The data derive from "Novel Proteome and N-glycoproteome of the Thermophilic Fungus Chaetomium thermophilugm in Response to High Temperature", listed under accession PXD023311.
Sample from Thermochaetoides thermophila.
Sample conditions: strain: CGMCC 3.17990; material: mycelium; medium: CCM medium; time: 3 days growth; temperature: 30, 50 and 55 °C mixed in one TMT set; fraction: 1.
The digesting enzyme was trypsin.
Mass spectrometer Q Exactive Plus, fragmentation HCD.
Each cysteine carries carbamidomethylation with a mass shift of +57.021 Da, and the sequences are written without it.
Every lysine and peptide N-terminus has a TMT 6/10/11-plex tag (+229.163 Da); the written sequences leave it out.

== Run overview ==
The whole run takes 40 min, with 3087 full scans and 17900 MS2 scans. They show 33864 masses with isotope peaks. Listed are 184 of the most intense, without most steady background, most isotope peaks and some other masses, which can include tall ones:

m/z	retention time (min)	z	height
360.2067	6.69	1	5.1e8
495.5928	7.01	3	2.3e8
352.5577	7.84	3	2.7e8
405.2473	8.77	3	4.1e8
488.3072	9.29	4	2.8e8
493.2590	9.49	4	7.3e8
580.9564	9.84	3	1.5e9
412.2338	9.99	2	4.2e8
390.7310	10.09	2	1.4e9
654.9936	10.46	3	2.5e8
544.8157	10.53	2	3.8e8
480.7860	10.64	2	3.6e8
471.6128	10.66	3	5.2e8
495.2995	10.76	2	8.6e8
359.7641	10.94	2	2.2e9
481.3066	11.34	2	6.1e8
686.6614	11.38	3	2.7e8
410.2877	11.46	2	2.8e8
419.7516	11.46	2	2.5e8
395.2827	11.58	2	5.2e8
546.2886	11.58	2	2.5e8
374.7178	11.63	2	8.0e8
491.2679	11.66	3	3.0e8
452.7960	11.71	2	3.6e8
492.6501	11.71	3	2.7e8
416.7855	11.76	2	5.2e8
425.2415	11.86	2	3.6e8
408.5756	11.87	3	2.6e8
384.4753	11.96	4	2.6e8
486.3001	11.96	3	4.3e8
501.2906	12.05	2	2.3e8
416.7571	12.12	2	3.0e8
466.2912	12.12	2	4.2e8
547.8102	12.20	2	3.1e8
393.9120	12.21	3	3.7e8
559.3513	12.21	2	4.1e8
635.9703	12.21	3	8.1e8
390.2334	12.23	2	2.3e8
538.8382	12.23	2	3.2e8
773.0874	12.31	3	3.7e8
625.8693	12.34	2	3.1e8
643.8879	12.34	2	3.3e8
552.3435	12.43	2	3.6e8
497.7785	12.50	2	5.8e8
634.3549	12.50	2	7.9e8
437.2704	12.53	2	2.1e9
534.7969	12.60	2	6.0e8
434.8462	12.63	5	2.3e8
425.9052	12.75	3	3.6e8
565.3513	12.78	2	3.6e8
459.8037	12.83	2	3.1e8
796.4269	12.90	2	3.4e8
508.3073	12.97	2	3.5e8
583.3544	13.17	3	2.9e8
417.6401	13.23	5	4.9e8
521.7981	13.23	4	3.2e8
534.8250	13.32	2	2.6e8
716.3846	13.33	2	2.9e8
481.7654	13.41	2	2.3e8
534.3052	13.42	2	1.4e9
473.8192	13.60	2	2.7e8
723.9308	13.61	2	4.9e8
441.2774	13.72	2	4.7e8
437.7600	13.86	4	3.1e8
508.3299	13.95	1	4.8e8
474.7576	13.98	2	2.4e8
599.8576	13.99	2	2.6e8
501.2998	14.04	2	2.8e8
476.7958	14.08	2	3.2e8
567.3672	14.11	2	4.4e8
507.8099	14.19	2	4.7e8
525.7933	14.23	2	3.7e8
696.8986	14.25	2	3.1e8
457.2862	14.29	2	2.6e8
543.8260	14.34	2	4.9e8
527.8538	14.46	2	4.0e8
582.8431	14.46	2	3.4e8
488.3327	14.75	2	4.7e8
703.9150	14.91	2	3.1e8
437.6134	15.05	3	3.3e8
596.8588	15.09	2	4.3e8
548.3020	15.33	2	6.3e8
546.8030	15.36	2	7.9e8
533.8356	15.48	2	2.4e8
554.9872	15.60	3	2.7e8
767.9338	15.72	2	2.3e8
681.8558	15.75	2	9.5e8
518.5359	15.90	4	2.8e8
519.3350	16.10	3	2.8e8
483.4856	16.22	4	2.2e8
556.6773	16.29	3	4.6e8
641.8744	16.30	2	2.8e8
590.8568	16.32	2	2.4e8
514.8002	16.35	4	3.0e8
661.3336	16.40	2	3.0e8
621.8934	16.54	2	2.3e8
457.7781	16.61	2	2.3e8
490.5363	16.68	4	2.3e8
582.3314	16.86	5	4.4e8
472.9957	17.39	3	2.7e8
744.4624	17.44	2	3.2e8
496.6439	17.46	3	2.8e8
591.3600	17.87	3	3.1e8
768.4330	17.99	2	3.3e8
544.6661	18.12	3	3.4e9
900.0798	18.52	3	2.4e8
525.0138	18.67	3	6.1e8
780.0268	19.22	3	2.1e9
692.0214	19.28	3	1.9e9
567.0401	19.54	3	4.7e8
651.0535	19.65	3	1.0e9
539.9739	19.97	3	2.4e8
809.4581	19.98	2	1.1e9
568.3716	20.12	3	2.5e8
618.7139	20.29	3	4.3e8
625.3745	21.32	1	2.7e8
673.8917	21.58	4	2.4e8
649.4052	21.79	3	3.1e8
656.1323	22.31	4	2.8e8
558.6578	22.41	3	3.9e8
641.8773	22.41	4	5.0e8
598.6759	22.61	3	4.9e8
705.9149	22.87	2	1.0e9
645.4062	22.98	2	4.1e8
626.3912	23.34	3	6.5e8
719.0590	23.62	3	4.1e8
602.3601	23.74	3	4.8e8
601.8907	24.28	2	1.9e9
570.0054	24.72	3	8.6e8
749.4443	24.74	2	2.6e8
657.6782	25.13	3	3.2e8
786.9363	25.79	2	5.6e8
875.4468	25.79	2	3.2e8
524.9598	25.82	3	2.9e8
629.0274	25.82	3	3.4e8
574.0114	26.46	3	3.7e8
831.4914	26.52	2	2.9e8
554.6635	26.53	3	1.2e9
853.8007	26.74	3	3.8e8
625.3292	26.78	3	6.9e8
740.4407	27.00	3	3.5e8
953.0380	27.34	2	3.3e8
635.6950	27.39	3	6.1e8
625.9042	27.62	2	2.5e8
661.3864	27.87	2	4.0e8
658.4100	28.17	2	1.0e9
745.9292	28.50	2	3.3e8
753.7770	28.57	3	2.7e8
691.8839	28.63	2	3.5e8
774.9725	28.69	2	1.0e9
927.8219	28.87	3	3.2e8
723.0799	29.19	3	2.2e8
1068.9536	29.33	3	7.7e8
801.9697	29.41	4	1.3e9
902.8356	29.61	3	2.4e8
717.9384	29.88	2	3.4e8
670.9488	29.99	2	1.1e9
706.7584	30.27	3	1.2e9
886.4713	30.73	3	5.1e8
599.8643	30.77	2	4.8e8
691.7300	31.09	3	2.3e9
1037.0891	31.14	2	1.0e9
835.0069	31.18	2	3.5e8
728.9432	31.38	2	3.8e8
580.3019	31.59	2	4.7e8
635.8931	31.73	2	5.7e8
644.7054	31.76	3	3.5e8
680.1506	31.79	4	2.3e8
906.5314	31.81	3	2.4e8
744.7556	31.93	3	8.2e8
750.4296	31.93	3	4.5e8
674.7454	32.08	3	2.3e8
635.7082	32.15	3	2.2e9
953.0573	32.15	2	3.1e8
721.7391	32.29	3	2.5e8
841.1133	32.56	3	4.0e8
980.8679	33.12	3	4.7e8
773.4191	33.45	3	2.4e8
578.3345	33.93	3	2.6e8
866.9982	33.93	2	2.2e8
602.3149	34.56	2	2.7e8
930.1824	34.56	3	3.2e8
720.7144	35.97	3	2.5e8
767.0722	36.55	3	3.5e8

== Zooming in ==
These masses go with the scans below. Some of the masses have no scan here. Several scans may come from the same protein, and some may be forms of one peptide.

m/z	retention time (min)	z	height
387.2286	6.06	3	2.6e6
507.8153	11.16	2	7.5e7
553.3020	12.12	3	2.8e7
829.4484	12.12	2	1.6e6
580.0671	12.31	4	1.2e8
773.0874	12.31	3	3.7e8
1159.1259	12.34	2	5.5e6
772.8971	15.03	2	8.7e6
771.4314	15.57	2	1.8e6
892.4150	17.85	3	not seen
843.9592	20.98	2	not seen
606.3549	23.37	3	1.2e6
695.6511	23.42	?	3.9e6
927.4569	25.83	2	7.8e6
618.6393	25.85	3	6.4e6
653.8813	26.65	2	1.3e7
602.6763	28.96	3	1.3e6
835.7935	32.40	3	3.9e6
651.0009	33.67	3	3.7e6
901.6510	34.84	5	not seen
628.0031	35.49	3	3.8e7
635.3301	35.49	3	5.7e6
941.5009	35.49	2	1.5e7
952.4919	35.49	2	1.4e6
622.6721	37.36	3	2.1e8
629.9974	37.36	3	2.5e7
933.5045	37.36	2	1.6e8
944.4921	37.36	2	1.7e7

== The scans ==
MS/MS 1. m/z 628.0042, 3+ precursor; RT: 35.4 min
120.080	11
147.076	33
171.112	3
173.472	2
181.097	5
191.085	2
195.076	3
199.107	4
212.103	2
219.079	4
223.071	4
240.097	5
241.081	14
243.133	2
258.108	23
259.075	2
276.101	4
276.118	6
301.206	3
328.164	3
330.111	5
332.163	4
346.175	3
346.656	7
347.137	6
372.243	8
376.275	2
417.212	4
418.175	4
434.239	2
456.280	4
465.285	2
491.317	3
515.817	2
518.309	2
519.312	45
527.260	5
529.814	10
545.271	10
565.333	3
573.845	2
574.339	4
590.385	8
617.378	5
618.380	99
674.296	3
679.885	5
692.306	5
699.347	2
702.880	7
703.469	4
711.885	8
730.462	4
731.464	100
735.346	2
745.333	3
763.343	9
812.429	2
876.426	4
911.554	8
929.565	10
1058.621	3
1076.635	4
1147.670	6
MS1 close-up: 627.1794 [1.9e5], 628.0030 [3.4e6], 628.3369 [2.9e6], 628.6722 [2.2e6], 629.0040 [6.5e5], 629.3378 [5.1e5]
Best candidate: AAFVLPTFAQM(+15.99)ALEQ [very high, 99%]
Fragment assignments: 120.08 F immonium, 147.08 y(1), 171.11 internal PT-CO, 181.10 internal PT-H2O, 191.09 internal M(+15.99)A-CO, 199.11 internal PT, 219.08 internal M(+15.99)A, 243.13 internal LE, 258.11 y(2)-H2O, 276.10 internal QM(+15.99), 276.12 y(2), 301.21 b(1), 328.16 internal PTF-H2O, 332.16 internal M(+15.99)AL, 346.18 internal PTF, 347.14 internal AQM(+15.99), 372.24 b(2), 417.21 internal PTFA, 418.18 internal AQM(+15.99)A, 491.32 a(3), 519.31 b(3), 545.27 internal PTFAQ, 590.39 a(4), 618.38 b(4), 692.31 internal PTFAQM(+15.99), 703.47 a(5), 731.46 b(5), 911.55 b(7)-H2O, 929.57 b(7), 1058.62 b(8)-H2O, 1076.64 b(8), 1147.67 b(9)

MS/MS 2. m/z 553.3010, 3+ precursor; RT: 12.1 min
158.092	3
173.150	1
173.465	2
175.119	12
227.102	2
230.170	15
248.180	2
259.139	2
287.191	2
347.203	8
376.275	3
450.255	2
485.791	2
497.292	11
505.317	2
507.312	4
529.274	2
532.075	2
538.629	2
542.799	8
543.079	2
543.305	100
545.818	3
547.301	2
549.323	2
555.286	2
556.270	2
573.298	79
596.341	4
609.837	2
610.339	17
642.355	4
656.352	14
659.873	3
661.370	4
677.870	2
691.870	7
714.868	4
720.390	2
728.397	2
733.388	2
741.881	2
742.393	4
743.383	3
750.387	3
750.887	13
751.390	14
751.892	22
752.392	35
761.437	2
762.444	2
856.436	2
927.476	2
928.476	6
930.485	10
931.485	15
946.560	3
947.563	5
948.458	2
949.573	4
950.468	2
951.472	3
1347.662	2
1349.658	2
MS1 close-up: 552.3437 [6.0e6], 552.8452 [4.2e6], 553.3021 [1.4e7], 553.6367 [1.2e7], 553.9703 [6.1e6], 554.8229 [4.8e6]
Best candidate: GYYKDPEATR [very high, 99%]
Fragment assignments: 158.09 y(1)-NH3, 175.12 y(1), 227.10 internal PE, 230.17 tag ion, 259.14 y(2)-NH3, 287.19 b(1), 347.20 y(3), 450.26 b(2), 485.79 b(4) 2+, 543.31 b(5) 2+, 547.30 prec-H2O 3+, 555.29 y(5)-H2O, 556.27 y(5)-NH3, 573.30 y(5), 656.35 b(7) 2+, 691.87 b(8) 2+, 733.39 b(9)-H2O 2+, 742.39 b(9) 2+

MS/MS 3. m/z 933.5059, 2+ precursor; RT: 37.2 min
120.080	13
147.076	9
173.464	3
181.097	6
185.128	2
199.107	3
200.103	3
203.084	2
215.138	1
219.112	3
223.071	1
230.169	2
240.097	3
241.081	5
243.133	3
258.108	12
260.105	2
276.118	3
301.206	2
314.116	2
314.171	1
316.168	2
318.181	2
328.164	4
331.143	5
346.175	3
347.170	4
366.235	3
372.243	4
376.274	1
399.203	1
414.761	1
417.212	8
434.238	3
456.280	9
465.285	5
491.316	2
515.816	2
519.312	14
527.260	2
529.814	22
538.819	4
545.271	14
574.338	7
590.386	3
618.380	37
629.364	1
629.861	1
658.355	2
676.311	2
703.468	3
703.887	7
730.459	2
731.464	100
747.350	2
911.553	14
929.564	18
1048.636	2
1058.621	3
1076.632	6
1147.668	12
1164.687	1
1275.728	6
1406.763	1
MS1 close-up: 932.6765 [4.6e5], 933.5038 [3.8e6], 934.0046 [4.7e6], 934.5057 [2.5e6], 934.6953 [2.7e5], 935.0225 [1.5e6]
Relative to scan 1, this peptide measures about 15.99 Da lighter. The peaks in common include scan 1's b(3), b(4), b(5), b(7), b(8), b(9), y(1) and y(2).
Best candidate: AAFVLPTFAQMALEQ [very high, 99%]
Fragment assignments: 120.08 F immonium, 147.08 y(1), 181.10 internal PT-H2O, 185.13 internal AL, 199.11 internal PT, 200.10 internal AQ, 203.08 internal MA, 215.14 internal LE-CO, 219.11 internal AF, 230.17 tag ion, 243.13 internal LE, 258.11 y(2)-H2O, 260.11 internal QM, 276.12 y(2), 301.21 b(1), 314.17 internal ALE, 316.17 internal MAL, 318.18 internal AFV, 328.16 internal PTF-H2O, 331.14 internal AQM, 346.18 internal PTF, 347.17 internal FAQ, 372.24 b(2), 417.21 internal PTFA, 491.32 a(3), 519.31 b(3), 545.27 internal PTFAQ, 590.39 a(4), 618.38 b(4), 676.31 internal PTFAQM, 703.47 a(5), 731.46 b(5), 911.55 b(7)-H2O, 929.56 b(7), 1048.64 a(8), 1058.62 b(8)-H2O, 1076.63 b(8), 1147.67 b(9), 1275.73 b(10), 1406.76 b(11)

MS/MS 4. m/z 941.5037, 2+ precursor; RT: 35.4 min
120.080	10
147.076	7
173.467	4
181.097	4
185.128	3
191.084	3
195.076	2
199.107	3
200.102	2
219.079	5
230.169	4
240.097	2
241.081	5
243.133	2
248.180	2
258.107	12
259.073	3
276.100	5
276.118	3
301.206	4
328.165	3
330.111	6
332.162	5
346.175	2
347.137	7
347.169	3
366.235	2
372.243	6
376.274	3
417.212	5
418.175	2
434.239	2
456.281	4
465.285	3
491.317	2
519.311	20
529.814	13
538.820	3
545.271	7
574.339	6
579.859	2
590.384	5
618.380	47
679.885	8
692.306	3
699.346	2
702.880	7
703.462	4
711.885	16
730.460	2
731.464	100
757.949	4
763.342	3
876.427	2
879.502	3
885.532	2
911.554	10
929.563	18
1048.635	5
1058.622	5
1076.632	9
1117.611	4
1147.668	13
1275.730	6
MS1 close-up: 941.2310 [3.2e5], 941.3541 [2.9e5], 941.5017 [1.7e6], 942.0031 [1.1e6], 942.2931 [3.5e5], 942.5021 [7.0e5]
The same neutral mass as scan 1, in a different charge state and at about the same time. The peaks in common include scan 1's b(3), b(4), b(5), b(7), b(8), b(9), y(1) and y(2).
Best candidate: AAFVLPTFAQM(+15.99)ALEQ [very high, 99%]
Fragment assignments: 120.08 F immonium, 147.08 y(1), 181.10 internal PT-H2O, 185.13 internal AL, 191.08 internal M(+15.99)A-CO, 199.11 internal PT, 200.10 internal AQ, 219.08 internal M(+15.99)A, 230.17 tag ion, 243.13 internal LE, 258.11 y(2)-H2O, 276.10 internal QM(+15.99), 276.12 y(2), 301.21 b(1), 328.17 internal PTF-H2O, 332.16 internal M(+15.99)AL, 346.18 internal PTF, 347.14 internal AQM(+15.99), 347.17 internal FAQ, 372.24 b(2), 417.21 internal PTFA, 418.18 internal AQM(+15.99)A, 491.32 a(3), 519.31 b(3), 545.27 internal PTFAQ, 590.38 a(4), 618.38 b(4), 692.31 internal PTFAQM(+15.99), 731.46 b(5), 911.55 b(7)-H2O, 929.56 b(7), 1048.64 a(8), 1058.62 b(8)-H2O, 1076.63 b(8), 1147.67 b(9), 1275.73 b(10)

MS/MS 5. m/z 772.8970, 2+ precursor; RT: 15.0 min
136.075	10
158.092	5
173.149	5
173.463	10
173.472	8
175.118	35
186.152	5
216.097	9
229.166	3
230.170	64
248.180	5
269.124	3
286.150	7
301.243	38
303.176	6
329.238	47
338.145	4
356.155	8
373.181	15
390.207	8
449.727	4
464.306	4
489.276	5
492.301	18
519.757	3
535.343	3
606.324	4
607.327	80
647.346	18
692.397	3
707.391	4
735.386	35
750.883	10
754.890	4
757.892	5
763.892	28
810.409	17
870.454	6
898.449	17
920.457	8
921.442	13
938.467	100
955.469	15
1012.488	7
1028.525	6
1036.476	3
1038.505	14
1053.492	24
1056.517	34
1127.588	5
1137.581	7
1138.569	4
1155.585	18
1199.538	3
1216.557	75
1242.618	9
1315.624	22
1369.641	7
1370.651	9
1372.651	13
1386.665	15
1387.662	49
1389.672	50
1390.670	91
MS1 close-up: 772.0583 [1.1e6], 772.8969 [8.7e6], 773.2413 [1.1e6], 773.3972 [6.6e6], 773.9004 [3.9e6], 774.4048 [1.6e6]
Best candidate: VYDQYGTVSQR [very high, 99%]
Fragment assignments: 136.08 Y immonium, 158.09 y(1)-NH3, 175.12 y(1), 216.10 internal SQ, 230.17 tag ion, 286.15 y(2)-NH3, 301.24 a(1), 303.18 y(2), 329.24 b(1), 373.18 y(3)-NH3, 390.21 y(3), 464.31 a(2), 489.28 y(4), 492.30 b(2), 607.33 b(3), 647.35 y(6), 707.39 a(4), 735.39 b(4), 763.89 prec-H2O 2+, 810.41 y(7), 870.45 a(5), 898.45 b(5), 920.46 y(8)-H2O, 921.44 y(8)-NH3, 938.47 y(8), 955.47 b(6), 1028.53 a(7), 1036.48 y(9)-NH3, 1038.51 b(7)-H2O, 1053.49 y(9), 1056.52 b(7), 1127.59 a(8), 1137.58 b(8)-H2O, 1138.57 b(8)-NH3, 1155.59 b(8), 1199.54 y(10)-NH3, 1216.56 y(10), 1242.62 b(9)

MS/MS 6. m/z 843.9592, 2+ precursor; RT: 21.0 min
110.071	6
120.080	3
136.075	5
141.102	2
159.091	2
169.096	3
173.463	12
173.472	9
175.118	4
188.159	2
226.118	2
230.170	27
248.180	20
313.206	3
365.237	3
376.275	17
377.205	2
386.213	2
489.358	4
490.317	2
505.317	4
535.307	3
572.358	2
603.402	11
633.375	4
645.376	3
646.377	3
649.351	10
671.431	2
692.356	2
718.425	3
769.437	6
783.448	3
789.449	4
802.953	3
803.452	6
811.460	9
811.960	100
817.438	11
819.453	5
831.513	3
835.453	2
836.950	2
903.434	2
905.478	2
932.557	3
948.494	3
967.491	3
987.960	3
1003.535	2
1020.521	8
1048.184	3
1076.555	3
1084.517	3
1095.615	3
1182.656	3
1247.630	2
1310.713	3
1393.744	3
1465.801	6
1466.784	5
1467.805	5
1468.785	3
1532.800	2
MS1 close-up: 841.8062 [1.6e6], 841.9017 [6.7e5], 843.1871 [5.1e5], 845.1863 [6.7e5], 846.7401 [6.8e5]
Best candidate: M(+15.99)QSYTLDLNK [very high, 99%]
Fragment assignments: 136.08 Y immonium, 230.17 tag ion, 376.28 y(1), 377.21 b(1), 490.32 y(2), 603.40 y(3), 718.43 y(4), 811.96 prec-CH4SO 2+, 831.51 y(5), 835.45 prec-NH3 2+, 932.56 y(6), 1020.52 b(7)-CH4SO, 1084.52 b(7), 1095.62 y(7), 1182.66 y(8), 1310.71 y(9)

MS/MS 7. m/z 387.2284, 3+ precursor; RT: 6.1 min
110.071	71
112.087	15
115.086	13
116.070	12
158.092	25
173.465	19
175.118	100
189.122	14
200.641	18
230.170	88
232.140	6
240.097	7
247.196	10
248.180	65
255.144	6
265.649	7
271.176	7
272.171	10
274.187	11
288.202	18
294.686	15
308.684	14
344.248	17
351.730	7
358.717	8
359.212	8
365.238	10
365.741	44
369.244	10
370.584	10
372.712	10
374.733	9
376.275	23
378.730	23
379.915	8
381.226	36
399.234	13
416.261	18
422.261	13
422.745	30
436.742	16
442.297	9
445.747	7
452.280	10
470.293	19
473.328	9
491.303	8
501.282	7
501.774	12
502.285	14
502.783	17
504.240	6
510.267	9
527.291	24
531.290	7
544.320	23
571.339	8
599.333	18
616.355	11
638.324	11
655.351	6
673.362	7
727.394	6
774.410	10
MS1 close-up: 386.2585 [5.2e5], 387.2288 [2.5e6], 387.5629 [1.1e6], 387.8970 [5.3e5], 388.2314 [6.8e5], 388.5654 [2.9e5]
Best candidate: RTEQQLR [very high, 99%]
Fragment assignments: 112.09 R-NH3 immonium, 158.09 y(1)-NH3, 175.12 y(1), 230.17 tag ion, 271.18 y(2)-NH3, 288.20 y(2), 308.68 b(3) 2+, 372.71 b(4) 2+, 381.23 prec-H2O 3+, 399.23 y(3)-NH3, 416.26 y(3), 436.74 b(5) 2+, 470.29 b(2)-NH3, 527.29 y(4)-NH3, 544.32 y(4), 599.33 b(3)-NH3, 616.36 b(3), 655.35 y(5)-H2O, 673.36 y(5), 727.39 b(4)-NH3, 774.41 y(6)

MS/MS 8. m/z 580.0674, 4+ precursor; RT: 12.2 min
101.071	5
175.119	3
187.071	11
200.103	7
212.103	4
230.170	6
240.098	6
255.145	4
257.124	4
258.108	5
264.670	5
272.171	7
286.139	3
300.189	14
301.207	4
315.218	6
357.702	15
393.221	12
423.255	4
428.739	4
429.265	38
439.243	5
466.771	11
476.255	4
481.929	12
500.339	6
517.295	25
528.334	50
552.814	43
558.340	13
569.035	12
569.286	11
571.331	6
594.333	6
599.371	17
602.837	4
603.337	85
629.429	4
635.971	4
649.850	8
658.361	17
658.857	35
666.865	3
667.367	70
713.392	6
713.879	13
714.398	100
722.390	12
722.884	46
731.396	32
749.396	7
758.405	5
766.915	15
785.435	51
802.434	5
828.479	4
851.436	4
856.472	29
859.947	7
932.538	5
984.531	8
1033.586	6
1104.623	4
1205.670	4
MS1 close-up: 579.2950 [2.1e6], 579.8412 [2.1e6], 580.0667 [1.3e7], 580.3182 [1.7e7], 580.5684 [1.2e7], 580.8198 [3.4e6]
Best candidate: AQVADAAQQTATSSEKPR [very high, 99%]
Fragment assignments: 101.07 Q immonium, 175.12 y(1), 187.07 internal AD, 200.10 internal AQ, 230.17 tag ion, 255.15 y(2)-NH3, 257.12 internal QQ, 258.11 internal ADA, 272.17 y(2), 286.14 internal VAD, 301.21 b(1), 315.22 y(3) 2+, 423.26 y(5) 2+, 429.27 b(2), 466.77 y(6) 2+, 500.34 a(3), 517.30 y(7) 2+, 528.33 b(3), 552.81 y(8) 2+, 594.33 y(9)-H2O 2+, 599.37 b(4), 603.34 y(9) 2+, 629.43 y(3), 658.36 y(10)-H2O 2+, 658.86 y(10)-NH3 2+, 667.37 y(10) 2+, 714.40 b(5), 722.39 y(11)-H2O 2+, 722.88 y(11)-NH3 2+, 731.40 y(11) 2+, 758.41 y(12)-NH3 2+, 766.92 y(12) 2+, 785.44 b(6), 802.43 y(13) 2+, 828.48 y(5)-NH3, 851.44 y(14)-NH3 2+, 856.47 b(7), 859.95 y(14) 2+, 932.54 y(6), 984.53 b(8), 1033.59 y(7), 1104.62 y(8), 1205.67 y(9)

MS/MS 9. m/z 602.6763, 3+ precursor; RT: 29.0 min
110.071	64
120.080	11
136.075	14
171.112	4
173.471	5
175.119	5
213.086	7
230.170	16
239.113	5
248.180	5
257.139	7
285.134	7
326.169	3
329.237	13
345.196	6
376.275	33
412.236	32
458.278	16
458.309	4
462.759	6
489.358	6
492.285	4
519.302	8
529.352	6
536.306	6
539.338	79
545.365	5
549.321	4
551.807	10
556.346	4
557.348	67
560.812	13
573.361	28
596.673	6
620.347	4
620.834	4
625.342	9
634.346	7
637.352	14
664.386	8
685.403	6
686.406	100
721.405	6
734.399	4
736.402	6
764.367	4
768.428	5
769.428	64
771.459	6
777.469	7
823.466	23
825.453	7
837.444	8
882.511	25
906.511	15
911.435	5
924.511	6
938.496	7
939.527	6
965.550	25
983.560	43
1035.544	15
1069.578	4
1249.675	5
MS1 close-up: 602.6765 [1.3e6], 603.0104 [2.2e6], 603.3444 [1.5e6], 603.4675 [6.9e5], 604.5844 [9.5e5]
Best candidate: DLVPDLTHFYK [very high, 99%]
Fragment assignments: 110.07 H immonium, 120.08 F immonium, 136.08 Y immonium, 213.09 internal PD, 230.17 tag ion, 239.11 internal TH, 257.14 internal HF-CO, 285.13 internal HF, 326.17 internal PDL, 345.20 b(1), 376.28 y(1), 412.24 y(4) 2+, 458.28 b(2), 462.76 y(5) 2+, 519.30 y(6) 2+, 529.35 a(3), 539.34 y(2), 551.81 b(8)-H2O 2+, 557.35 b(3), 560.81 b(8) 2+, 596.67 prec-H2O 3+, 625.34 y(8) 2+, 634.35 b(9) 2+, 686.41 y(3), 769.43 b(5), 823.47 y(4), 882.51 b(6), 924.51 y(5), 965.55 b(7)-H2O, 983.56 b(7), 1249.68 y(8)

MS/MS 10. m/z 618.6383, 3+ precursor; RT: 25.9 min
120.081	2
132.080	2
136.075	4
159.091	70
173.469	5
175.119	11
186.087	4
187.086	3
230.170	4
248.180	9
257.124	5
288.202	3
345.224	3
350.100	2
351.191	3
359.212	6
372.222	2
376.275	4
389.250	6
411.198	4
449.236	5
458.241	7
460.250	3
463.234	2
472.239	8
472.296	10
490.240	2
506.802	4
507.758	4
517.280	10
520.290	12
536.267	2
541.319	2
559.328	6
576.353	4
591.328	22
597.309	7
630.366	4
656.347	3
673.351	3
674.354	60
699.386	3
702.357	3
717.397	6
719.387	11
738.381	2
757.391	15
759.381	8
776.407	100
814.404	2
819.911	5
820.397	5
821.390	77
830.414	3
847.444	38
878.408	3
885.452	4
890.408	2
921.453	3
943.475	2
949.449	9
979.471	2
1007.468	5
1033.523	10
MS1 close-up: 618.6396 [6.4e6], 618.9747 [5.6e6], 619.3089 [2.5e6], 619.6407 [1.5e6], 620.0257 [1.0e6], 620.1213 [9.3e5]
Best candidate: EISDM(+15.99)WAGQAMTLR [very high, 99%]
Fragment assignments: 159.09 W immonium, 175.12 y(1), 186.09 internal GQ, 230.17 tag ion, 257.12 internal AGQ, 288.20 y(2), 350.10 internal SDM(+15.99), 351.19 y(6)-H2O 2+, 359.21 b(1), 372.22 y(3)-NH3, 389.25 y(3), 472.30 b(2), 520.29 y(4), 541.32 b(3)-H2O, 559.33 b(3), 591.33 y(5), 597.31 prec-CH4SO 3+, 656.35 b(4)-H2O, 674.35 b(4), 702.36 y(6)-NH3, 719.39 y(6), 757.39 b(5)-CH4SO, 759.38 y(7)-NH3, 776.41 y(7), 821.39 b(5), 830.41 y(8)-NH3, 847.44 y(8), 943.48 b(6)-CH4SO, 979.47 a(6), 1007.47 b(6), 1033.52 y(9)

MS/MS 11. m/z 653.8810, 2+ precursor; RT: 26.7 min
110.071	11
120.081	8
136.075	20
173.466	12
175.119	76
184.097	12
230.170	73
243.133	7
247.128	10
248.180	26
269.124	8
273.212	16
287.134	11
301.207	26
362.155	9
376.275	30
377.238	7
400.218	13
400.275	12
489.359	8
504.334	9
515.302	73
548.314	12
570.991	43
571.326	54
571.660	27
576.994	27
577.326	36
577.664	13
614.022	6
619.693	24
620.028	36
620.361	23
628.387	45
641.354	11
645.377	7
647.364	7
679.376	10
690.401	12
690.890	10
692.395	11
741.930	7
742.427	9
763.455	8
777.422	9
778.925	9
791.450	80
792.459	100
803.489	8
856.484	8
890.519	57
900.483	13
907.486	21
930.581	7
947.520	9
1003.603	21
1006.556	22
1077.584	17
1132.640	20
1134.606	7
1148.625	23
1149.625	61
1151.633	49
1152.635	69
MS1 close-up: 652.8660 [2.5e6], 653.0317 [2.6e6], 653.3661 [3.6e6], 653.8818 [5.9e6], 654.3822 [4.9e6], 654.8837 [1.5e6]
Best candidate: AVDLYVLER [very high, 99%]
Fragment assignments: 136.08 Y immonium, 175.12 y(1), 230.17 tag ion, 243.13 internal LE, 273.21 a(1), 287.13 y(2)-NH3, 301.21 b(1), 400.22 y(3)-NH3, 400.28 b(2), 515.30 b(3), 628.39 b(4), 679.38 y(5), 763.46 a(5), 791.45 b(5), 792.46 y(6), 890.52 b(6), 907.49 y(7), 1003.60 b(7), 1006.56 y(8), 1132.64 b(8)

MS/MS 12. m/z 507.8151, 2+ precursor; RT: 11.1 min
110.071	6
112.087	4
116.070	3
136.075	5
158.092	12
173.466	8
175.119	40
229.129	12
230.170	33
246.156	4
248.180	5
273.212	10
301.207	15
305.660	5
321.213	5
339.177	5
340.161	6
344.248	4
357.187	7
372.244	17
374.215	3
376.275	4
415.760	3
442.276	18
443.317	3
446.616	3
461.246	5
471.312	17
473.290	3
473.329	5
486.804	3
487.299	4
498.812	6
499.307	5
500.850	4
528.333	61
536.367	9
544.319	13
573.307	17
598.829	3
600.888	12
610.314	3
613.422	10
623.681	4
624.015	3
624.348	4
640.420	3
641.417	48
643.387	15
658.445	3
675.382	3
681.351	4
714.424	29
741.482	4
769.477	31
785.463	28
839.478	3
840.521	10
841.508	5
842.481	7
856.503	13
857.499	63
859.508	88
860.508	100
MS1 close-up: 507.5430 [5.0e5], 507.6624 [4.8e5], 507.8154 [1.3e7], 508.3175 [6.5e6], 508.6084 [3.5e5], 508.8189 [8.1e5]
Best candidate: AAVGIQAR [very high, 99%]
Fragment assignments: 112.09 R-NH3 immonium, 158.09 y(1)-NH3, 175.12 y(1), 229.13 y(2)-NH3, 230.17 tag ion, 246.16 y(2), 273.21 a(1), 301.21 b(1), 344.25 a(2), 357.19 y(3)-NH3, 372.24 b(2), 374.22 y(3), 443.32 a(3), 471.31 b(3), 487.30 y(4), 498.81 prec-H2O 2+, 499.31 prec-NH3 2+, 528.33 b(4), 544.32 y(5), 613.42 a(5), 641.42 b(5), 643.39 y(6), 714.42 y(7), 741.48 a(6), 769.48 b(6)

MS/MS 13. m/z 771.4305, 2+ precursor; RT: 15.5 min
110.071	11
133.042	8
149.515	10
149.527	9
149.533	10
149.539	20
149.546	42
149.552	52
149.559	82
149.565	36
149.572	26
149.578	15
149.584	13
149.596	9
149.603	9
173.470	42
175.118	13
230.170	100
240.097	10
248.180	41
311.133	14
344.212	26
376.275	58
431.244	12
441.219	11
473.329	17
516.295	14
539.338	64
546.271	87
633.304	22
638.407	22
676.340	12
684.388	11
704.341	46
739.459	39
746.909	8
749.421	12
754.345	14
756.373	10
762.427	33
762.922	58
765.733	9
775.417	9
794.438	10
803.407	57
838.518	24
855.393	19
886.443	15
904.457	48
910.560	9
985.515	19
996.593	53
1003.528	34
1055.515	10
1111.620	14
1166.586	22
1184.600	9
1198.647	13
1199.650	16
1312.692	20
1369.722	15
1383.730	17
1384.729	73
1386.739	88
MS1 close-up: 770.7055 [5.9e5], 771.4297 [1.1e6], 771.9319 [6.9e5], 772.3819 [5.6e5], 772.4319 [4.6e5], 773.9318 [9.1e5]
Best candidate: NSDSAVTVYK [very high, 99%]
Fragment assignments: 230.17 tag ion, 344.21 b(1), 376.28 y(1), 431.24 b(2), 539.34 y(2), 546.27 b(3), 633.30 b(4), 638.41 y(3), 704.34 b(5), 739.46 y(4), 762.43 prec-H2O 2+, 762.92 prec-NH3 2+, 775.42 a(6), 803.41 b(6), 838.52 y(5), 886.44 b(7)-H2O, 904.46 b(7), 985.52 b(8)-H2O, 996.59 y(7), 1003.53 b(8), 1111.62 y(8), 1166.59 b(9), 1198.65 y(9), 1199.65 y(9) 13C

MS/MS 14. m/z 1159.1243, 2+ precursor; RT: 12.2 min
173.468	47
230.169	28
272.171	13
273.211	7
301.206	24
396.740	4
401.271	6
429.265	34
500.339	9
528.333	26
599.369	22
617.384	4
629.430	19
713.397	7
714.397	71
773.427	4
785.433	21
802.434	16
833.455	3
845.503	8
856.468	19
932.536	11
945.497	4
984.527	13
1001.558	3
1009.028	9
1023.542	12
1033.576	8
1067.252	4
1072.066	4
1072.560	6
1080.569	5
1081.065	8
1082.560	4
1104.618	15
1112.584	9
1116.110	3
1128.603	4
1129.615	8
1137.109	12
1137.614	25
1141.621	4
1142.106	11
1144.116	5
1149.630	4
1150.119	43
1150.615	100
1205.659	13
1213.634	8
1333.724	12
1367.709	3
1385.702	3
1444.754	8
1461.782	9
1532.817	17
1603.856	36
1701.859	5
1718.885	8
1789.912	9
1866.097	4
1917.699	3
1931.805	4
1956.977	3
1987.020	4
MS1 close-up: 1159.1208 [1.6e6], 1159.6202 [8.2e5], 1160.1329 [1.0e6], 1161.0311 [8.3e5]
Same neutral mass as scan 8, in a different charge state and at about the same time. The peaks in common include that scan's b(8), y(2), y(3), y(6), y(7), y(8), y(9) and y(13) 2+.
Best candidate: AQVADAAQQTATSSEKPR [very high, 99%]
Fragment assignments: 230.17 tag ion, 272.17 y(2), 273.21 a(1), 301.21 b(1), 401.27 a(2), 429.27 b(2), 500.34 a(3), 528.33 b(3), 599.37 b(4), 629.43 y(3), 714.40 b(5), 785.43 b(6), 802.43 y(13) 2+, 845.50 y(5), 856.47 b(7), 932.54 y(6), 984.53 b(8), 1009.03 y(17) 2+, 1023.54 b(16) 2+, 1033.58 y(7), 1072.07 b(17) 2+, 1072.56 b(17) 2+ 13C, 1104.62 y(8), 1112.58 b(9), 1150.12 prec-H2O 2+, 1150.62 prec-NH3 2+, 1205.66 y(9), 1213.63 b(10), 1333.72 y(10), 1367.71 b(12)-H2O, 1444.75 y(11)-NH3, 1461.78 y(11), 1532.82 y(12), 1603.86 y(13), 1701.86 y(14)-NH3, 1718.89 y(14), 1789.91 y(15)

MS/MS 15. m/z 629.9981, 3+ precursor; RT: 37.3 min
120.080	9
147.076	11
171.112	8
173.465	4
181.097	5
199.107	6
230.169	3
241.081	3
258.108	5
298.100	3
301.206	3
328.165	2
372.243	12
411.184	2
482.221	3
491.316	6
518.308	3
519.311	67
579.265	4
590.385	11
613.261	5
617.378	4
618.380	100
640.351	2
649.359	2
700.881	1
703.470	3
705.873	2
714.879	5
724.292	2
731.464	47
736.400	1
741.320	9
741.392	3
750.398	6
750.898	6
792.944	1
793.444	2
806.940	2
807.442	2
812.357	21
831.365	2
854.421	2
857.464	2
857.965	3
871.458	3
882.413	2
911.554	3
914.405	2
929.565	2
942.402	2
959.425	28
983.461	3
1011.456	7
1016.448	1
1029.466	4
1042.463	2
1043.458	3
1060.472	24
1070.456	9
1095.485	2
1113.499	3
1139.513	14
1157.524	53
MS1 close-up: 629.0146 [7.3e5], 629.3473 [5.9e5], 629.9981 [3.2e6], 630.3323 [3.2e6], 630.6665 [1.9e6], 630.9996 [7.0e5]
Compared with scan 3, this peptide measures about 21.98 Da heavier. Recurring here: that scan's b(1), b(2), b(3), b(4), b(5), b(7) and y(1). Shifted by that mass: that scan's y(2) to 298.10.
Best candidate: AAFVLPTFAQMALEQ + a sodium ion in place of a proton (+21.982 Da) (site open) [high, 90%]
Fragment assignments: 120.08 F immonium, 147.08 y(1), 171.11 internal PT-CO, 181.10 internal PT-H2O, 199.11 internal PT, 230.17 tag ion, 298.10 y(2), 301.21 b(1), 372.24 b(2), 411.18 y(3), 482.22 y(4), 491.32 a(3), 519.31 b(3), 590.39 a(4), 613.26 y(5), 618.38 b(4), 703.47 a(5), 724.29 y(6)-NH3, 731.46 b(5), 741.32 y(6), 812.36 y(7), 911.55 b(7)-H2O, 929.57 b(7), 942.40 y(8)-NH3, 959.43 y(8), 1042.46 y(9)-H2O, 1060.47 y(9), 1139.51 y(10)-H2O, 1157.52 y(10)

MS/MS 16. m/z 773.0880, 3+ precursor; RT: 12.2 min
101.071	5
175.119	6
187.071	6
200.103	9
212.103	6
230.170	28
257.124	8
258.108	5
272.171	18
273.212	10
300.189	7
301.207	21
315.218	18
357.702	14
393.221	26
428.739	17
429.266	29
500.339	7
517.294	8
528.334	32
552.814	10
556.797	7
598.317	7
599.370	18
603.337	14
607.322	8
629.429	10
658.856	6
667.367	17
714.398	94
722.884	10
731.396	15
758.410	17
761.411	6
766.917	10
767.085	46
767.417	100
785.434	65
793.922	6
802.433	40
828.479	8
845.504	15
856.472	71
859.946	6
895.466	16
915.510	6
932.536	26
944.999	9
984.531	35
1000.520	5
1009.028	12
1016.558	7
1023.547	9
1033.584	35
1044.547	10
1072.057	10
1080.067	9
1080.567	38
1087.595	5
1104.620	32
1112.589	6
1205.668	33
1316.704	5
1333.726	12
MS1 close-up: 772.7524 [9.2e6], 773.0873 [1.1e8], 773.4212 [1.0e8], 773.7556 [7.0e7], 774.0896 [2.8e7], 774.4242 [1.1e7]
The same neutral mass as scan 8, in a different charge state and at about the same time. The peaks in common include scan 8's y(8) 2+, y(9), y(9) 2+, y(10) 2+, y(11) 2+, y(12) 2+, y(13) 2+ and y(14) 2+.
Best candidate: AQVADAAQQTATSSEKPR [very high, 99%]
Fragment assignments: 101.07 Q immonium, 175.12 y(1), 187.07 internal AD, 200.10 internal AQ, 230.17 tag ion, 257.12 internal QQ, 258.11 internal ADA, 272.17 y(2), 273.21 a(1), 301.21 b(1), 315.22 y(3) 2+, 429.27 b(2), 500.34 a(3), 517.29 y(7) 2+, 528.33 b(3), 552.81 y(8) 2+, 599.37 b(4), 603.34 y(9) 2+, 629.43 y(3), 658.86 y(10)-NH3 2+, 667.37 y(10) 2+, 714.40 b(5), 722.88 y(11)-NH3 2+, 731.40 y(11) 2+, 766.92 y(12) 2+, 767.09 prec-H2O 3+, 767.42 prec-NH3 3+, 785.43 b(6), 793.92 y(13)-NH3 2+, 802.43 y(13) 2+, 828.48 y(5)-NH3, 845.50 y(5), 856.47 b(7), 859.95 y(14) 2+, 895.47 y(15) 2+, 915.51 y(6)-NH3, 932.54 y(6), 945.00 y(16) 2+, 984.53 b(8), 1000.52 y(17)-NH3 2+, 1009.03 y(17) 2+, 1016.56 y(7)-NH3, 1023.55 b(16) 2+, 1033.58 y(7), 1087.60 y(8)-NH3, 1104.62 y(8), 1112.59 b(9), 1205.67 y(9), 1316.70 y(10)-NH3, 1333.73 y(10)

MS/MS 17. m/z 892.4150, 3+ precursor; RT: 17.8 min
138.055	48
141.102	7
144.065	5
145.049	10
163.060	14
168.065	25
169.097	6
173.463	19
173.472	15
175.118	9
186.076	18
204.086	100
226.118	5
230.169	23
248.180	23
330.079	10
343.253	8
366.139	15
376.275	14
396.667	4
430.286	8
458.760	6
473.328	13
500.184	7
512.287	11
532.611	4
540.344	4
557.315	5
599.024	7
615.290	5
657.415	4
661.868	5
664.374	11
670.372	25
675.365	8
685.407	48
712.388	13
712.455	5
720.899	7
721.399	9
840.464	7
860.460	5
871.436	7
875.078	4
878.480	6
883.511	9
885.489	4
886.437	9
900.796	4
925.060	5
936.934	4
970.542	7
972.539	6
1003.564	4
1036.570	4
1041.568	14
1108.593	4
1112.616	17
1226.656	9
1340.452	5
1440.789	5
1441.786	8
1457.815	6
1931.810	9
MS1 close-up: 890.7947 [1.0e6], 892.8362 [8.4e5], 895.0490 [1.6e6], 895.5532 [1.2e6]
Best candidate: not identified

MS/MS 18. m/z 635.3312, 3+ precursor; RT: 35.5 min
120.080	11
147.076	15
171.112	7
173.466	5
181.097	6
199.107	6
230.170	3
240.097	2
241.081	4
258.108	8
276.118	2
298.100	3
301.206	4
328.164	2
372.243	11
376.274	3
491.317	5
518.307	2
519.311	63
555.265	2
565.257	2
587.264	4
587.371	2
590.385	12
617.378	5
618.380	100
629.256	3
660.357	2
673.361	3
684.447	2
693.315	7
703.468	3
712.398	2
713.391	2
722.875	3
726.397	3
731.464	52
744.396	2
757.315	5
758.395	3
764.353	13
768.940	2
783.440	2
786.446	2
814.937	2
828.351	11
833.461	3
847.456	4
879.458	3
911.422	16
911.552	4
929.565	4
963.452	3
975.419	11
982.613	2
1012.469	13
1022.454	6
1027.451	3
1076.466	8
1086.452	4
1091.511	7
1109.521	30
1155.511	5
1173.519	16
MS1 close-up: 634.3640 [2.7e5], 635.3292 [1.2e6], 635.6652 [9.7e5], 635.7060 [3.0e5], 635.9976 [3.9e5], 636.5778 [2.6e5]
Against scan 15, the neutral mass is about 16.00 Da heavier. Recurring here: that scan's b(1), b(2), b(3), b(4), b(5), b(7), y(1) and y(2). Moved by the same mass: scan 15's y(5) to 629.26, y(6) to 757.32, y(7) to 828.35, y(8) to 975.42, y(9) to 1076.47.
Best candidate: AAFVLPTFAQM(+15.99)ALEQ with a sodium ion in place of a proton (+21.982 Da) (unlocalised) [high, 90%]
Fragment assignments: 120.08 F immonium, 147.08 y(1), 171.11 internal PT-CO, 181.10 internal PT-H2O, 199.11 internal PT, 230.17 tag ion, 298.10 y(2), 301.21 b(1), 372.24 b(2), 491.32 a(3), 519.31 b(3), 565.26 y(5)-CH4SO, 590.39 a(4), 618.38 b(4), 629.26 y(5), 693.32 y(6)-CH4SO, 703.47 a(5), 731.46 b(5), 757.32 y(6), 764.35 y(7)-CH4SO, 828.35 y(7), 911.42 y(8)-CH4SO, 911.55 b(7)-H2O, 929.57 b(7), 975.42 y(8), 1012.47 y(9)-CH4SO, 1076.47 y(9), 1109.52 y(10)-CH4SO, 1155.51 y(10)-H2O, 1173.52 y(10)

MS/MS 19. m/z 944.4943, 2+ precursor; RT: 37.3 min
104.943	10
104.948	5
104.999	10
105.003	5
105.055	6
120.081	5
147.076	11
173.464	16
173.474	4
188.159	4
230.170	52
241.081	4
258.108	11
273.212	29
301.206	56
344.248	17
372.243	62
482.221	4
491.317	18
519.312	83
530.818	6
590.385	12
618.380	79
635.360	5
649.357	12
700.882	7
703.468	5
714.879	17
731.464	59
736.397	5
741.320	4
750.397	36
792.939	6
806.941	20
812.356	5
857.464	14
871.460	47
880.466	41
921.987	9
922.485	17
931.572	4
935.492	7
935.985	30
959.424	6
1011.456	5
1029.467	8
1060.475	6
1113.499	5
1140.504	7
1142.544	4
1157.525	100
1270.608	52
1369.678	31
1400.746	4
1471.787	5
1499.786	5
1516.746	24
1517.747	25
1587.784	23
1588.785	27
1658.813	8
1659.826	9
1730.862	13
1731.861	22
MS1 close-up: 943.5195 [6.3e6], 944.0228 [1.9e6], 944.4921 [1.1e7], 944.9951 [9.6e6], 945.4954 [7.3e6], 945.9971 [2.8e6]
The same neutral mass as scan 15, in a different charge state and at about the same time. The peaks in common include that scan's b(5), y(1), y(4), y(6), y(7), y(8), y(9) and y(10).
Best candidate: AAFVLPTFAQMALEQ and a sodium ion in place of a proton (+21.982 Da), position not fixed by the fragments [high, 90%]
Fragment assignments: 120.08 F immonium, 147.08 y(1), 230.17 tag ion, 273.21 a(1), 301.21 b(1), 344.25 a(2), 372.24 b(2), 482.22 y(4), 491.32 a(3), 519.31 b(3), 590.39 a(4), 618.38 b(4), 703.47 a(5), 731.46 b(5), 741.32 y(6), 812.36 y(7), 935.49 prec-H2O 2+, 935.99 prec-NH3 2+, 959.42 y(8), 1060.48 y(9), 1140.50 y(10)-NH3, 1157.53 y(10), 1270.61 y(11), 1369.68 y(12), 1516.75 y(13), 1517.75 y(13) 13C, 1587.78 y(14), 1588.79 y(14) 13C

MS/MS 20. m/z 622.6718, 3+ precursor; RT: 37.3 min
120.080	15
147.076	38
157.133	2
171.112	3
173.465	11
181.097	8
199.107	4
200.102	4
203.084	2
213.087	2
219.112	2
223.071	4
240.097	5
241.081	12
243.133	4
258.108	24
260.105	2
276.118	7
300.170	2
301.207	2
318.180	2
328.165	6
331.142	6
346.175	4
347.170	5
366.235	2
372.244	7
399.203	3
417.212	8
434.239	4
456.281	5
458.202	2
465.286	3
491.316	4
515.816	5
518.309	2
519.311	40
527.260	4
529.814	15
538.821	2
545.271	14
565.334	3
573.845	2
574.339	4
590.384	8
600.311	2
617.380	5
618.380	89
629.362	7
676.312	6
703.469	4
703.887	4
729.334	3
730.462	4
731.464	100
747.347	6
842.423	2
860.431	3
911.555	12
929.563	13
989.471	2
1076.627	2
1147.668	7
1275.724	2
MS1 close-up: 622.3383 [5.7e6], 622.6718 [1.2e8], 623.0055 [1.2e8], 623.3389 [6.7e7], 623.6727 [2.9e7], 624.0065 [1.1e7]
Same neutral mass as scan 3, at another charge and at about the same time. Shared peaks include that scan's b(4), b(5), b(7), b(8), b(9), b(10), y(1) and y(2).
Best candidate: AAFVLPTFAQMALEQ [very high, 99%]
Fragment assignments: 120.08 F immonium, 147.08 y(1), 171.11 internal PT-CO, 181.10 internal PT-H2O, 199.11 internal PT, 200.10 internal AQ, 203.08 internal MA, 219.11 internal AF, 243.13 internal LE, 258.11 y(2)-H2O, 260.11 internal QM, 276.12 y(2), 301.21 b(1), 318.18 internal AFV, 328.17 internal PTF-H2O, 331.14 internal AQM, 346.18 internal PTF, 347.17 internal FAQ, 372.24 b(2), 417.21 internal PTFA, 491.32 a(3), 519.31 b(3), 545.27 internal PTFAQ, 590.38 a(4), 618.38 b(4), 676.31 internal PTFAQM, 703.47 a(5), 731.46 b(5), 911.56 b(7)-H2O, 929.56 b(7), 1076.63 b(8), 1147.67 b(9), 1275.72 b(10)

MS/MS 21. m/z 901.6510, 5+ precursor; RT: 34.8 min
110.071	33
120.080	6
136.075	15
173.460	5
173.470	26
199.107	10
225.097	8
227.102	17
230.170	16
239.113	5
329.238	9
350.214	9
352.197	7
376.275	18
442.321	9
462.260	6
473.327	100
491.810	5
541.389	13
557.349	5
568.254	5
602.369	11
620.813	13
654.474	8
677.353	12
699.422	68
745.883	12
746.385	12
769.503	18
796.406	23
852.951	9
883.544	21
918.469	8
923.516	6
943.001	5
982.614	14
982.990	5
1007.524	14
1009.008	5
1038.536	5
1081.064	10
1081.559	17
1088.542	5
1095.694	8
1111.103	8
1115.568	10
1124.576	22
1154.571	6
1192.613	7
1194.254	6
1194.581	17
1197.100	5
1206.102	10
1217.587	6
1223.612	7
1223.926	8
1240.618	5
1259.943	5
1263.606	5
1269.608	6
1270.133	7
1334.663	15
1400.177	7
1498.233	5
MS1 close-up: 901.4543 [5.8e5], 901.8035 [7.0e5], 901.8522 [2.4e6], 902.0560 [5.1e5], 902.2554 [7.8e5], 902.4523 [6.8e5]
Best candidate: VLVLDNVIQCTERDEFSYQEMITHLAMN(+0.98)SHPEPK isolated at M+1 [high, 90%]
Fragment assignments: 110.07 H immonium, 120.08 F immonium, 136.08 Y immonium, 199.11 internal PE-CO, 225.10 internal SH, 227.10 internal PE, 230.17 tag ion, 239.11 internal TH, 329.24 b(1), 350.21 y(4) 2+, 352.20 internal ITH, 376.28 y(1), 442.32 b(2), 462.26 y(6) 2+, 473.33 y(2), 541.39 b(3), 602.37 y(3), 620.81 y(9) 2+, 654.47 b(4), 677.35 y(10) 2+, 699.42 y(4), 745.88 y(11) 2+, 746.39 y(11) 2+ 13C, 769.50 b(5), 796.41 y(12) 2+, 852.95 y(13) 2+, 883.54 b(6), 918.47 y(14) 2+, 923.52 y(6), 943.00 b(14) 2+, 982.61 b(7), 982.99 y(15) 2+, 1007.52 b(15) 2+, 1038.54 y(7), 1081.06 b(16) 2+, 1081.56 b(16) 2+ 13C, 1088.54 b(25) 3+, 1095.69 b(8), 1115.57 b(17)-H2O 2+, 1124.58 b(17) 2+, 1194.25 b(28) 3+, 1194.58 b(28) 3+ 13C, 1197.10 b(18)-H2O 2+, 1206.10 b(18) 2+, 1240.62 y(9), 1270.13 b(19) 2+, 1334.66 b(20) 2+, 1400.18 b(21) 2+, 1498.23 b(23)-H2O 2+

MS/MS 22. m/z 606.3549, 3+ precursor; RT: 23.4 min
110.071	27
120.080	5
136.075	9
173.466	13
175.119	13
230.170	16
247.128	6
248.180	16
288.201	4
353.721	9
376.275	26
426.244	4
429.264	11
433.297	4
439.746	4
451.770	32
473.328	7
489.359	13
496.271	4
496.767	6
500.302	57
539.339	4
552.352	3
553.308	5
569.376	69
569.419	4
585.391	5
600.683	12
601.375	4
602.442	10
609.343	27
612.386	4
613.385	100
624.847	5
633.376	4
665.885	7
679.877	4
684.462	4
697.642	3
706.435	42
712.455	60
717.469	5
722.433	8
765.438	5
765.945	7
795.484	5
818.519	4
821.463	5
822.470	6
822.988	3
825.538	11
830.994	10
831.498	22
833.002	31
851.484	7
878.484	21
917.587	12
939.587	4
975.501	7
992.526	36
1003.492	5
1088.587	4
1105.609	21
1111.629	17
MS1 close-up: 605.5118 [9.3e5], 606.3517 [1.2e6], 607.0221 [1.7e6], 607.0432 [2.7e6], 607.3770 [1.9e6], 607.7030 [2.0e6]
Best candidate: GAAALVLNGDHPALLR [very high, 99%]
Fragment assignments: 110.07 H immonium, 175.12 y(1), 230.17 tag ion, 288.20 y(2), 353.72 y(6) 2+, 429.26 b(3), 439.75 y(8) 2+, 496.77 y(9) 2+, 500.30 b(4), 552.35 y(5)-NH3, 553.31 y(10) 2+, 569.38 y(5), 585.39 a(5), 600.68 prec-NH3 3+, 613.39 b(5), 624.85 b(11) 2+, 684.46 a(6), 706.44 y(6), 712.46 b(6), 765.44 b(14) 2+, 765.95 y(15) 2+, 821.46 y(7), 822.47 y(7) 13C, 825.54 b(7), 878.48 y(8), 939.59 b(8), 975.50 y(9)-NH3, 992.53 y(9), 1088.59 y(10)-NH3, 1105.61 y(10), 1111.63 b(10)

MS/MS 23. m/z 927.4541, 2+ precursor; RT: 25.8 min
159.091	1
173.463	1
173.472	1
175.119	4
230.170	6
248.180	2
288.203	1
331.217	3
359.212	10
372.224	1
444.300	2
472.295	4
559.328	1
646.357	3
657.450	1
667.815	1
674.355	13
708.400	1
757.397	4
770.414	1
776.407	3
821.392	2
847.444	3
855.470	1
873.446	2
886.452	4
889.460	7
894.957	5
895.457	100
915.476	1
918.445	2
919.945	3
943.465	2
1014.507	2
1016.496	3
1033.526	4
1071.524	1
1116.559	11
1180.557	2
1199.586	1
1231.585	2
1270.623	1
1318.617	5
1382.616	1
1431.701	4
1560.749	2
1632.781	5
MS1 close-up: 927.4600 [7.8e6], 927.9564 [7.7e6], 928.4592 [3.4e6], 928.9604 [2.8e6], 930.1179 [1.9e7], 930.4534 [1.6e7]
The same neutral mass as scan 10, in a different charge state and at about the same time. The peaks in common include scan 10's b(3), b(4), b(5), y(1), y(2), y(7), y(8) and y(9).
Best candidate: EISDM(+15.99)WAGQAMTLR [very high, 99%]
Fragment assignments: 159.09 W immonium, 175.12 y(1), 230.17 tag ion, 288.20 y(2), 331.22 a(1), 359.21 b(1), 372.22 y(3)-NH3, 444.30 a(2), 472.30 b(2), 559.33 b(3), 646.36 a(4), 674.36 b(4), 776.41 y(7), 821.39 b(5), 847.44 y(8), 895.46 prec-CH4SO 2+, 918.45 prec-H2O 2+, 943.47 b(6)-CH4SO, 1014.51 b(7)-CH4SO, 1016.50 y(9)-NH3, 1033.53 y(9), 1071.52 b(8)-CH4SO, 1116.56 y(10)-CH4SO, 1180.56 y(10), 1199.59 b(9)-CH4SO, 1231.59 y(11)-CH4SO, 1270.62 b(10)-CH4SO, 1318.62 y(12)-CH4SO, 1382.62 y(12), 1431.70 y(13)-CH4SO

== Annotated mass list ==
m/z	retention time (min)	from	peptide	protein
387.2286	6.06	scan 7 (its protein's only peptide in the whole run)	RTEQQLR	Karyogamy protein (G0SGT2) (rests on one peptide)
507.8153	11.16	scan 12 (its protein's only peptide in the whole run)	AAVGIQAR	Nucleolar protein 58 (G0RYF6) (rests on one peptide)
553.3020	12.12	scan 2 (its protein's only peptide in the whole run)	GYYKDPEATR	Uncharacterized protein (G0SHK7) (rests on one peptide)
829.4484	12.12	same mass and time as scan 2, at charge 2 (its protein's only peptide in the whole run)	GYYKDPEATR	Uncharacterized protein (G0SHK7) (rests on one peptide)
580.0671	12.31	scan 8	AQVADAAQQTATSSEKPR	Succinate dehydrogenase [ubiquinone] iron-sulfur subunit, mitochondrial (G0SBU7)
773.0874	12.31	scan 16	AQVADAAQQTATSSEKPR	Succinate dehydrogenase [ubiquinone] iron-sulfur subunit, mitochondrial (G0SBU7)
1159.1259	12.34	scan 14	AQVADAAQQTATSSEKPR	Succinate dehydrogenase [ubiquinone] iron-sulfur subunit, mitochondrial (G0SBU7)
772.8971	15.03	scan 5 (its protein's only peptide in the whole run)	VYDQYGTVSQR	Velvet domain-containing protein (G0SBI3) (rests on one peptide)
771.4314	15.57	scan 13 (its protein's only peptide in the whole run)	NSDSAVTVYK	YTH domain-containing protein (G0SA06) (rests on one peptide)
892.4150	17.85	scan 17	unassigned	-
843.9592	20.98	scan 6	M(+15.99)QSYTLDLNK	Succinate dehydrogenase [ubiquinone] iron-sulfur subunit, mitochondrial (G0SBU7)
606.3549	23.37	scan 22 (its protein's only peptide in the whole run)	GAAALVLNGDHPALLR	Pyrroline-5-carboxylate reductase (G0SHE9) (rests on one peptide)
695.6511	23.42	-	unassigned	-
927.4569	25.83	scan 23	EISDM(+15.99)WAGQAMTLR	Spermidine synthase-like protein (G0SE62)
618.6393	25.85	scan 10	EISDM(+15.99)WAGQAMTLR	Spermidine synthase-like protein (G0SE62)
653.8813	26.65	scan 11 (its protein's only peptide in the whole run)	AVDLYVLER	EKC/KEOPS complex subunit BUD32 (G0SD98) (rests on one peptide)
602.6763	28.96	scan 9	DLVPDLTHFYK	Succinate dehydrogenase [ubiquinone] iron-sulfur subunit, mitochondrial (G0SBU7)
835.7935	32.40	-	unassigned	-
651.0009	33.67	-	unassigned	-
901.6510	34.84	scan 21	VLVLDNVIQCTERDEFSYQEMITHLAMN(+0.98)SHPEPK isolated at M+1	Spermidine synthase-like protein (G0SE62)
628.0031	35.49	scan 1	AAFVLPTFAQM(+15.99)ALEQ	Spermidine synthase-like protein (G0SE62)
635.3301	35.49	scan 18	AAFVLPTFAQM(+15.99)ALEQ with a sodium ion in place of a proton (+21.982 Da); the site is not settled	Spermidine synthase-like protein (G0SE62)
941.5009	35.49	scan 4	AAFVLPTFAQM(+15.99)ALEQ	Spermidine synthase-like protein (G0SE62)
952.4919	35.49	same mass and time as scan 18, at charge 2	AAFVLPTFAQM(+15.99)ALEQ, carrying a sodium ion in place of a proton (+21.982 Da) at an undetermined site	Spermidine synthase-like protein (G0SE62)
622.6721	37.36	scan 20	AAFVLPTFAQMALEQ	Spermidine synthase-like protein (G0SE62)
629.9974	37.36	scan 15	AAFVLPTFAQMALEQ and a sodium ion in place of a proton (+21.982 Da), position not fixed by the fragments	Spermidine synthase-like protein (G0SE62)
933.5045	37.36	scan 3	AAFVLPTFAQMALEQ	Spermidine synthase-like protein (G0SE62)
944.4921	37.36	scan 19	AAFVLPTFAQMALEQ with a sodium ion in place of a proton (+21.982 Da); the site is not settled	Spermidine synthase-like protein (G0SE62)

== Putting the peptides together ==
- Scans 1, 3, 4, 10, 15, 18, 19, 20, 21 and 23: 3 peptides of Spermidine synthase-like protein (CTHT_0062570, G0SE62, Chaetomium thermophilum). These scans cover residues 19-32, 58-91 and 282-296 of its 296 residues.
- Scans 6, 8, 9, 14 and 16: 3 peptides of Succinate dehydrogenase [ubiquinone] iron-sulfur subunit, mitochondrial (CTHT_0054850, G0SBU7, Chaetomium thermophilum). These scans cover residues 37-54, 74-83 and 154-164 of its 287 residues.